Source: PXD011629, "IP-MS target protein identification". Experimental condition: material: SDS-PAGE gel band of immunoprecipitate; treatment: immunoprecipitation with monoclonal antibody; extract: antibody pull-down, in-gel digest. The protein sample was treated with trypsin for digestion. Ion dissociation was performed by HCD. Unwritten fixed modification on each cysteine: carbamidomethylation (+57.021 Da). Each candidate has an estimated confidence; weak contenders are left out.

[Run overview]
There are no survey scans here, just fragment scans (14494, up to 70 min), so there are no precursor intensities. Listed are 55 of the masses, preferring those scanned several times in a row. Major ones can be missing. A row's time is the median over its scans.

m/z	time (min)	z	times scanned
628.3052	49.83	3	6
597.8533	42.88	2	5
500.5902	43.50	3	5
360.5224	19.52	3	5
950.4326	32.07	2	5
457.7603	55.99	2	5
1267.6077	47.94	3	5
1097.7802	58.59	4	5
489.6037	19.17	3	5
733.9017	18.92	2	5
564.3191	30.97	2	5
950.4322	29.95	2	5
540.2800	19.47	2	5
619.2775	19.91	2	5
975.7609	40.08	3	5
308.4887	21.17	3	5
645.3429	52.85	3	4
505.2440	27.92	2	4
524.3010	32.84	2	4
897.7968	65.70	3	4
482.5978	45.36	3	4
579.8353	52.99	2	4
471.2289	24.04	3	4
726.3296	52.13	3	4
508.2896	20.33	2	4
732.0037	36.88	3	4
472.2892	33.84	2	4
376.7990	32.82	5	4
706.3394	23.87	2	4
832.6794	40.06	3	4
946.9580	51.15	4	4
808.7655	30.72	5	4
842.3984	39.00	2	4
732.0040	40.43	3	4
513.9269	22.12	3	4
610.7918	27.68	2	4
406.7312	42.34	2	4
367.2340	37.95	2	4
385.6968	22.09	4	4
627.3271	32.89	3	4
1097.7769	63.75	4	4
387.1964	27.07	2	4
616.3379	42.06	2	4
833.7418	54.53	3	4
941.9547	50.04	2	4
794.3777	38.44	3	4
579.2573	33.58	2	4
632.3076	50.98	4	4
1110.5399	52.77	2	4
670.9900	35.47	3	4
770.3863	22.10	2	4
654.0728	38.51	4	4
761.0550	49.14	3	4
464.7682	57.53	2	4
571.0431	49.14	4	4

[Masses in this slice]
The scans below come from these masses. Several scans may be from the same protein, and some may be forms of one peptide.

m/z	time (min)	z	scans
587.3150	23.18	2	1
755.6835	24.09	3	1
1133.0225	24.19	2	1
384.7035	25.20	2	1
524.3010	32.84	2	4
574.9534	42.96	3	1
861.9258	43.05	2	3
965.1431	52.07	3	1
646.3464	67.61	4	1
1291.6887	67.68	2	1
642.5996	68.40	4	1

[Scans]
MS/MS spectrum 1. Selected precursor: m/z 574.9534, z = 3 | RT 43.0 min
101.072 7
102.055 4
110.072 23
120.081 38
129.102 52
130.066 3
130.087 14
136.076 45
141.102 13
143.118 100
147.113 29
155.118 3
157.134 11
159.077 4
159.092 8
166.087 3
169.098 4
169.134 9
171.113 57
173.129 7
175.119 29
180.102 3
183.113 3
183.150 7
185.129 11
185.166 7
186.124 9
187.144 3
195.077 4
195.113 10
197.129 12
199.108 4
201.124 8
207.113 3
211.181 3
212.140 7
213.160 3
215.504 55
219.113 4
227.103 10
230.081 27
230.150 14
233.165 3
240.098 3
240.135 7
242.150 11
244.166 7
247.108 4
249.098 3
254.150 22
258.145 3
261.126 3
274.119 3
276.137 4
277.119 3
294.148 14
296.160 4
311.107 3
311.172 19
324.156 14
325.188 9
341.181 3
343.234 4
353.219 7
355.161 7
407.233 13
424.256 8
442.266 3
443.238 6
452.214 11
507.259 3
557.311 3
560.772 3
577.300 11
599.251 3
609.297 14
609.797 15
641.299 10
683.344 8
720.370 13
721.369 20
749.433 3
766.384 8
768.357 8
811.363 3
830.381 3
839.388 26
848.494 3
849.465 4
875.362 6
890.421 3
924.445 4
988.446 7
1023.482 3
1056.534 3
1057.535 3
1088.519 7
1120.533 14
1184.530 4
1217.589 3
Candidates:
  AVASLPPEQM(+15.99)FELM(+15.99)K 0.99
From: Cleavage stimulation factor subunit 2 tau variant (CSTF2T, Q9H0L4, Homo sapiens) (or a close relative)
Explained peaks:
101.072 imm(Q)
102.055 imm(E)
120.081 imm(F)
129.102 y(1)-H2O
130.087 y(1)-NH3
143.118 a(2)
147.113 y(1)
171.113 b(2)
230.150 y(2)-CH4SO
240.135 internal VAS-H2O
242.150 b(3)
258.145 internal VAS
276.137 y(2)-H2O
277.119 y(2)-NH3
294.148 y(2)
311.172 b(4)-H2O
324.156 internal PPE
343.234 y(3)-CH4SO
355.161 internal PEQ
407.233 y(3)
424.256 b(5)-H2O
442.266 b(5)
452.214 internal PPEQ
599.251 internal PPEQM(+15.99)
609.297 y(10)-CH4SO 2+
609.797 y(10)-CH4SO 2+ isotope
641.299 y(10) 2+
683.344 y(5)
766.384 y(6)-CH4SO
768.357 y(13)-NH3 2+
830.381 y(6)
1023.482 b(10)-NH3
1120.533 y(9)-CH4SO
1184.530 y(9)
1217.589 y(10)-CH4SO

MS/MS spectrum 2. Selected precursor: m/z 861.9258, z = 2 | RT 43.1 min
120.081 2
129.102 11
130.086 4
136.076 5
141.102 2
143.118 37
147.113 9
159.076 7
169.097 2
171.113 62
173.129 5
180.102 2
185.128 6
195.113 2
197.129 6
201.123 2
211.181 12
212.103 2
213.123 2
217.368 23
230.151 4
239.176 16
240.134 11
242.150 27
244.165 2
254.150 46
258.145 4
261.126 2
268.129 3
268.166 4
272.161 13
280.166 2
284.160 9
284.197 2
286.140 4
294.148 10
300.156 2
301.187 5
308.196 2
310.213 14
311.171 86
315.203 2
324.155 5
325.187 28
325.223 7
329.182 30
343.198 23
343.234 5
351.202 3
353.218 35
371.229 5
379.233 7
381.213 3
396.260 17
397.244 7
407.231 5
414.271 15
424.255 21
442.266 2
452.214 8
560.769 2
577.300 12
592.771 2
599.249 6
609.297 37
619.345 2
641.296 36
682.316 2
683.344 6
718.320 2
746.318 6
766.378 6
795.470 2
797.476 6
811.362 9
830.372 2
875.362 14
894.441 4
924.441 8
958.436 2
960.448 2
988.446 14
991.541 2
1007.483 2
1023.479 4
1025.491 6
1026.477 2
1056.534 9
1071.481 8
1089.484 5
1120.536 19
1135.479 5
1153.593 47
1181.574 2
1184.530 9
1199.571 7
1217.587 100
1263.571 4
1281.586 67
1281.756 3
Same neutral mass as scan 1, in a different charge state and at about the same time. The peaks in common include that scan's b(5), y(1), y(2), y(3), y(5), y(6), y(9) and y(10) 2+.
Candidates:
  AVASLPPEQM(+15.99)FELM(+15.99)K 0.99
From: Cleavage stimulation factor subunit 2 tau variant (CSTF2T, Q9H0L4, Homo sapiens) (or a close relative)
Explained peaks:
120.081 imm(F)
129.102 y(1)-H2O
130.086 y(1)-NH3
143.118 a(2)
147.113 y(1)
171.113 b(2)
230.151 y(2)-CH4SO
240.134 internal VAS-H2O
242.150 b(3)
254.150 internal ASL-H2O
258.145 internal VAS
272.161 internal ASL
294.148 y(2)
301.187 a(4)
308.196 internal LPP
311.171 b(4)-H2O
324.155 internal PPE
329.182 b(4)
343.234 y(3)-CH4SO
371.229 internal VASL
407.231 y(3)
414.271 a(5)
424.255 b(5)-H2O
442.266 b(5)
452.214 internal PPEQ
560.769 y(9)-CH4SO 2+
592.771 y(9) 2+
599.249 internal PPEQM(+15.99)
609.297 y(10)-CH4SO 2+
619.345 y(5)-CH4SO
641.296 y(10) 2+
683.344 y(5)
746.318 internal PPEQM(+15.99)F
766.378 y(6)-CH4SO
830.372 y(6)
894.441 y(7)-CH4SO
958.436 y(7)
1023.479 b(10)-NH3
1120.536 y(9)-CH4SO
1184.530 y(9)
1217.587 y(10)-CH4SO
1263.571 y(10)-H2O
1281.586 y(10)

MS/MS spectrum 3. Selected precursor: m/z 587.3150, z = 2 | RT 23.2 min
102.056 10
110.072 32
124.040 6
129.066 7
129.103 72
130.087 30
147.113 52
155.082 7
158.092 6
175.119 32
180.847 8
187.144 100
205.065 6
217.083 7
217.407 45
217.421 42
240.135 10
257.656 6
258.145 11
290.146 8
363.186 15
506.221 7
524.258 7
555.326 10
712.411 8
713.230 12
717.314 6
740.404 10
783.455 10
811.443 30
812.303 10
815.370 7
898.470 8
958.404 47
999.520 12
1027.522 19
Candidates:
  ALRVDNAASEK 0.90
From: Cleavage stimulation factor subunit 2 tau variant (CSTF2T, Q9H0L4, Homo sapiens) (or a close relative)
Explained peaks:
102.056 imm(E)
129.103 y(1)-H2O
130.087 y(1)-NH3
147.113 y(1)
258.145 y(2)-H2O
363.186 y(3)
555.326 b(5)
712.411 a(7)
717.314 y(7)-NH3
740.404 b(7)
811.443 b(8)
898.470 b(9)
999.520 a(10)
1027.522 b(10)

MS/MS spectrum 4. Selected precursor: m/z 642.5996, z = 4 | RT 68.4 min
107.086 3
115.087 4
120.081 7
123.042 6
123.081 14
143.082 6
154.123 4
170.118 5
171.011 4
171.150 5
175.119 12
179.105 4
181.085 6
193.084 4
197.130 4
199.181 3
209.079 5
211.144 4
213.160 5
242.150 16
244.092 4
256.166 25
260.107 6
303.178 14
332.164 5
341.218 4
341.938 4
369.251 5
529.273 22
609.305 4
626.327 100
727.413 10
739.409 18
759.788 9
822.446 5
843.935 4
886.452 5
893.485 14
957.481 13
Candidates:
  AALIMQVLQLTADQIAM(+15.99)LPPEQR via the M+1 peak 0.99
From: Cleavage stimulation factor subunit 2 tau variant (CSTF2T, Q9H0L4, Homo sapiens) (or a close relative)
Explained peaks:
115.087 a(2)
143.082 b(2)
175.119 y(1)
211.144 internal LP
213.160 internal VL
242.150 internal LQ
244.092 internal DQ
256.166 b(3)
260.107 internal MQ
303.178 y(2)
332.164 internal IAM(+15.99)
341.218 internal QVL
369.251 b(4)
529.273 y(4)
609.305 y(5)-NH3
626.327 y(5)
727.413 b(7)
739.409 y(6)
822.446 y(7)-CH4SO
886.452 y(7)
893.485 y(8)-CH4SO
957.481 y(8)

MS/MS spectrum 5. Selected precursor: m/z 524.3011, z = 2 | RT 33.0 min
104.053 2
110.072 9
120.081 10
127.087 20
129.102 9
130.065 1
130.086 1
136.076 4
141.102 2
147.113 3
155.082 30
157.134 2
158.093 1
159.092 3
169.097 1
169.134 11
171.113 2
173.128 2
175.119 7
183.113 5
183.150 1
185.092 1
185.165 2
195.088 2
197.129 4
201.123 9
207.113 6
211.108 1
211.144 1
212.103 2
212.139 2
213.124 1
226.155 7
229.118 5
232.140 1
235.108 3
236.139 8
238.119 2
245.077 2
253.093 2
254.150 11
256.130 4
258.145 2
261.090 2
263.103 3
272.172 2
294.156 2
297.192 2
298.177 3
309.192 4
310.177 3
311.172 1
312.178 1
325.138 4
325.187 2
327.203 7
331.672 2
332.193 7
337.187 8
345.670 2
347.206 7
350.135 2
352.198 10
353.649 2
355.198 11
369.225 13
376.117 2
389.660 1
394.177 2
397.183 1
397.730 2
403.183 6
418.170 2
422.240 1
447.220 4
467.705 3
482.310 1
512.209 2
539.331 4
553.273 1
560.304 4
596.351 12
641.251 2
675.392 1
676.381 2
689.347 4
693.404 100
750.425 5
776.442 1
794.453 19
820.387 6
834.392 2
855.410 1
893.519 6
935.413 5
Candidates:
  GPVTPGGLPPR 0.99
From: Cleavage stimulation factor subunit 2 tau variant (CSTF2T, Q9H0L4, Homo sapiens)
Explained peaks:
127.087 a(2)
155.082 b(2)
158.093 y(1)-NH3
169.134 internal PV-CO
171.113 internal GL
173.128 internal VT-CO
175.119 y(1)
183.113 internal VT-H2O
183.150 internal LP-CO
197.129 internal PV
201.123 internal VT
211.144 internal LP
212.103 internal PGG
226.155 a(3)
236.139 b(3)-H2O
238.119 internal TPG-H2O
254.150 b(3)
256.130 internal TPG
272.172 y(2)
298.177 internal PVT
325.187 internal PGGL
327.203 a(4)
337.187 b(4)-H2O
347.206 y(7) 2+
352.198 y(3)-NH3
355.198 b(4)
369.225 y(3)
397.730 y(8) 2+
422.240 internal PGGLP
482.310 y(4)
539.331 y(5)
596.351 y(6)
676.381 y(7)-NH3
693.404 y(7)
794.453 y(8)
893.519 y(9)

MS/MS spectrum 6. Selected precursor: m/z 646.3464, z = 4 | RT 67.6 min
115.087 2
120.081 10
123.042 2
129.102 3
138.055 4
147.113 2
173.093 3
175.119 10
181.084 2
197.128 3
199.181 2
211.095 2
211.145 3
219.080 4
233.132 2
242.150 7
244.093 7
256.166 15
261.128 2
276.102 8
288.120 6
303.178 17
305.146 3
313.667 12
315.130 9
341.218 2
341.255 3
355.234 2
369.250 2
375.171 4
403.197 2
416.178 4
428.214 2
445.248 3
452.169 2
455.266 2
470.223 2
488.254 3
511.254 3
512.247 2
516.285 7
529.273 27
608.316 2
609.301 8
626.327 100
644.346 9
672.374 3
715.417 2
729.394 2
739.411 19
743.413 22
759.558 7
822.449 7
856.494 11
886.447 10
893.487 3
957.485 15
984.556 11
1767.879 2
Candidates:
  AALIM(+15.99)QVLQLTADQIAM(+15.99)LPPEQR 0.99
From: Cleavage stimulation factor subunit 2 tau variant (CSTF2T, Q9H0L4, Homo sapiens) (or a close relative)
Explained peaks:
115.087 a(2)
173.093 internal TA
175.119 y(1)
211.145 internal LP
219.080 internal AM(+15.99)
233.132 internal IM(+15.99)-CO
242.150 internal LQ
244.093 internal DQ
256.166 b(3)
261.128 internal IM(+15.99)
276.102 internal M(+15.99)Q
288.120 internal TAD
303.178 y(2)
313.667 y(5) 2+
315.130 internal ADQ
341.218 internal QVL
341.255 a(4)
355.234 internal LQL
369.250 b(4)
375.171 internal M(+15.99)QV
416.178 internal TADQ
428.214 internal ADQI
445.248 internal ALIM(+15.99)
488.254 internal IM(+15.99)QV
512.247 y(4)-NH3
516.285 b(5)
529.273 y(4)
608.316 y(5)-H2O
609.301 y(5)-NH3
626.327 y(5)
644.346 b(6)
715.417 a(7)
739.411 y(6)
743.413 b(7)
822.449 y(7)-CH4SO
856.494 b(8)
886.447 y(7)
893.487 y(8)-CH4SO
957.485 y(8)
984.556 b(9)

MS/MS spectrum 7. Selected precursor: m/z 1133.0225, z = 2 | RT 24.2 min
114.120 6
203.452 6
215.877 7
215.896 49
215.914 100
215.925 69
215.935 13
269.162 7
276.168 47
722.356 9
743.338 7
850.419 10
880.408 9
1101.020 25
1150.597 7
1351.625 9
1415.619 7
Candidates:
  GYLGPPHQGPPM(+15.99)HHASGHDTR 0.90
From: Cleavage stimulation factor subunit 2 tau variant (CSTF2T, Q9H0L4, Homo sapiens)
Explained peaks:
276.168 y(2)
722.356 b(7)
743.338 y(7)
850.419 b(8)
880.408 y(8)
1101.020 parent-CH4SO 2+
1351.625 y(13)-CH4SO
1415.619 y(13)

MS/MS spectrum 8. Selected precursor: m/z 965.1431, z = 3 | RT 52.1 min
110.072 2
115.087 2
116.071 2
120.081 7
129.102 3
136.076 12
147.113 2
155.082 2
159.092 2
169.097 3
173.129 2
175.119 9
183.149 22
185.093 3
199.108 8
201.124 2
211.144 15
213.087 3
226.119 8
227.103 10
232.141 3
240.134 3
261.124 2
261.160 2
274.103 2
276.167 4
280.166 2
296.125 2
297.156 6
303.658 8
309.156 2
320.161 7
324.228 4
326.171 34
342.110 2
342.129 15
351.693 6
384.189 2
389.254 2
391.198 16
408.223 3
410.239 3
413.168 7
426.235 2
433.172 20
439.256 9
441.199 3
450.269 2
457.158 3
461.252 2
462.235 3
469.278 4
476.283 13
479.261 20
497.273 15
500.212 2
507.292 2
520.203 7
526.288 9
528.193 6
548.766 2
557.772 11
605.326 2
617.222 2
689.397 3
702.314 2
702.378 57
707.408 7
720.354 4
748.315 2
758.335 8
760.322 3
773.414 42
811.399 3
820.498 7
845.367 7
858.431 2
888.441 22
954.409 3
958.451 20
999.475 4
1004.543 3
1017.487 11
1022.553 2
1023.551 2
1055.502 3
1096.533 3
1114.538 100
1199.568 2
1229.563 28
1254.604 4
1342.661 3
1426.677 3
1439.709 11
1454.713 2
Candidates:
  SLGPAAPIIDSPYGDPIDPEDAPESITR 0.99
From: Cleavage stimulation factor subunit 2 tau variant (CSTF2T, Q9H0L4, Homo sapiens)
Explained peaks:
136.076 imm(Y)
155.082 internal GP
169.097 internal PA
173.129 a(2)
175.119 y(1)
183.149 internal PI-CO
185.093 internal SP
199.108 internal PE-CO
201.124 b(2)
211.144 internal PI
213.087 internal DP
226.119 internal GPA
227.103 internal PE
240.134 b(3)-H2O
261.124 internal PY
276.167 y(2)
297.156 internal GPAA
324.228 internal PII
326.171 internal DPI
342.129 internal DPE
351.693 y(6) 2+
389.254 y(3)
408.223 b(5)-H2O
413.168 internal PEDA
426.235 b(5)
433.172 internal PYGD
439.256 internal PIID
441.199 internal DPID
450.269 internal PAAPI
457.158 internal DPED
469.278 a(6)
476.283 y(4)
479.261 b(6)-H2O
497.273 b(6)
526.288 internal PIIDS
548.766 y(10)-H2O 2+
557.772 y(10) 2+
605.326 y(5)
689.397 b(8)-H2O
702.378 y(6)
707.408 b(8)
720.354 y(13) 2+
773.414 y(7)
820.498 b(9)
888.441 y(8)
999.475 y(9)-H2O
1004.543 b(11)-H2O
1017.487 y(9)
1022.553 b(11)
1023.551 b(11) isotope
1096.533 y(10)-H2O
1114.538 y(10)
1229.563 y(11)
1342.661 y(12)
1439.709 y(13)
1454.713 b(15)

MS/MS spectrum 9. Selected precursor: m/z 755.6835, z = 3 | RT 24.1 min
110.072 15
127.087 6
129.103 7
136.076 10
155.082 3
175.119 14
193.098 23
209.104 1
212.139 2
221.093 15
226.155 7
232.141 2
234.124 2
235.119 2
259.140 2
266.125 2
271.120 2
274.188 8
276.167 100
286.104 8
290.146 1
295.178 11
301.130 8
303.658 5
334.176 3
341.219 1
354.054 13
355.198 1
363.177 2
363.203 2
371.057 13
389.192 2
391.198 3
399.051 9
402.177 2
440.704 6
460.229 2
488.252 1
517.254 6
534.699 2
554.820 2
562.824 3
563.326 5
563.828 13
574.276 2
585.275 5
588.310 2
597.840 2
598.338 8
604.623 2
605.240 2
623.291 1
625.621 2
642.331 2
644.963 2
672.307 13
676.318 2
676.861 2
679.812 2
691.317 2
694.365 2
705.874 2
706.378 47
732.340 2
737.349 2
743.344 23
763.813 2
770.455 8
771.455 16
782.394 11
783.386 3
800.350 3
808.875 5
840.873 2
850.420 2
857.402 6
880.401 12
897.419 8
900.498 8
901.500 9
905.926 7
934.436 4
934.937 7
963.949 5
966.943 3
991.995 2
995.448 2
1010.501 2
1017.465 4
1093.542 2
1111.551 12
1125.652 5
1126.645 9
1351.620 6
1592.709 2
Same neutral mass as scan 7, at another charge and at about the same time. Recurring here: that scan's b(8), y(2), y(7) and y(8).
Candidates:
  GYLGPPHQGPPM(+15.99)HHASGHDTR 0.99
From: Cleavage stimulation factor subunit 2 tau variant (CSTF2T, Q9H0L4, Homo sapiens)
Explained peaks:
110.072 imm(H)
127.087 internal GP-CO
136.076 imm(Y)
155.082 internal GP
175.119 y(1)
193.098 a(2)
209.104 internal HA
221.093 b(2)
235.119 internal PH
259.140 y(2)-NH3
266.125 internal HQ
276.167 y(2)
334.176 b(3)
363.177 internal PHQ
363.203 a(4)
389.192 internal GPPH
391.198 b(4)
440.704 y(8) 2+
460.229 internal PPHQ
488.252 b(5)
517.254 internal PPHQG
585.275 y(5)
672.307 y(6)
679.812 y(12) 2+
743.344 y(7)
850.420 b(8)
880.401 y(8)
995.448 b(19) 2+
1017.465 y(9)
1351.620 y(13)-CH4SO

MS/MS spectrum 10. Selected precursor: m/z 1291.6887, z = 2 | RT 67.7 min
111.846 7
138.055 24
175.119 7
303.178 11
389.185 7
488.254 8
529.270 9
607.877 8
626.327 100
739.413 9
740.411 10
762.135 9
The same neutral mass as scan 6, at another charge and at about the same time. Recurring here: scan 6's y(1), y(2), y(4), y(5) and y(6).
Candidates:
  AALIM(+15.99)QVLQLTADQIAM(+15.99)LPPEQR 0.60
From: Cleavage stimulation factor subunit 2 tau variant (CSTF2T, Q9H0L4, Homo sapiens) (or a close relative), if the peptide is right
Explained peaks:
175.119 y(1)
303.178 y(2)
389.185 internal IM(+15.99)Q
488.254 internal IM(+15.99)QV
529.270 y(4)
626.327 y(5)
739.413 y(6)

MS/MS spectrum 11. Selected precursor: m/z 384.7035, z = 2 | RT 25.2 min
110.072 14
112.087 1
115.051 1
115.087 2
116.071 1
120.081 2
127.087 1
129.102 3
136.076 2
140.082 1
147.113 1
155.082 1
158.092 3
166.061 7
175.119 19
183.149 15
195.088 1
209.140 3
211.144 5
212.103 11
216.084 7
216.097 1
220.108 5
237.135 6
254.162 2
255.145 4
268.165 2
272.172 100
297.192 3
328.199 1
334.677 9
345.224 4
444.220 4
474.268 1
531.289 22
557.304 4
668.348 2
Candidates:
  GGPLGDPR 0.98
From: Cleavage stimulation factor subunit 2 tau variant (CSTF2T, Q9H0L4, Homo sapiens)
Explained peaks:
112.087 imm(R-NH3)
115.051 b(2)
127.087 internal GP-CO
155.082 internal GP
158.092 y(1)-NH3
175.119 y(1)
183.149 internal PL-CO
211.144 internal PL
212.103 b(3)
254.162 y(2)-H2O
255.145 y(2)-NH3
268.165 internal GPL
272.172 y(2)
444.220 y(4)
557.304 y(5)

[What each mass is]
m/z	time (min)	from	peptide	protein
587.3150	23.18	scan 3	ALRVDNAASEK	CSTF2T (or a close relative)
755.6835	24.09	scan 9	GYLGPPHQGPPM(+15.99)HHASGHDTR	CSTF2T
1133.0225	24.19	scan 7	GYLGPPHQGPPM(+15.99)HHASGHDTR	CSTF2T
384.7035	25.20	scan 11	GGPLGDPR	CSTF2T
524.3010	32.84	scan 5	GPVTPGGLPPR	CSTF2T
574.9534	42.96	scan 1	AVASLPPEQM(+15.99)FELM(+15.99)K	CSTF2T (or a close relative)
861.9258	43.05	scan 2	AVASLPPEQM(+15.99)FELM(+15.99)K	CSTF2T (or a close relative)
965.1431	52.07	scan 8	SLGPAAPIIDSPYGDPIDPEDAPESITR	CSTF2T
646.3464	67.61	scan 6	AALIM(+15.99)QVLQLTADQIAM(+15.99)LPPEQR	CSTF2T (or a close relative)
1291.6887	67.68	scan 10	AALIM(+15.99)QVLQLTADQIAM(+15.99)LPPEQR (uncertain)	CSTF2T (or a close relative), if the peptide is right
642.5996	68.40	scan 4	AALIMQVLQLTADQIAM(+15.99)LPPEQR via the M+1 peak	CSTF2T (or a close relative)

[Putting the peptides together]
- Scans 1, 2, 3, 4, 5, 6, 7, 8, 9 and 11: 7 peptides of Cleavage stimulation factor subunit 2 tau variant (CSTF2T, Q9H0L4, Homo sapiens). These scans cover residues 86-96, 103-145, 317-327, 353-373, 382-389 and 577-599 of its 616 residues. 3 of the peptides could also come from a close relative. Scan 10 may belong here too.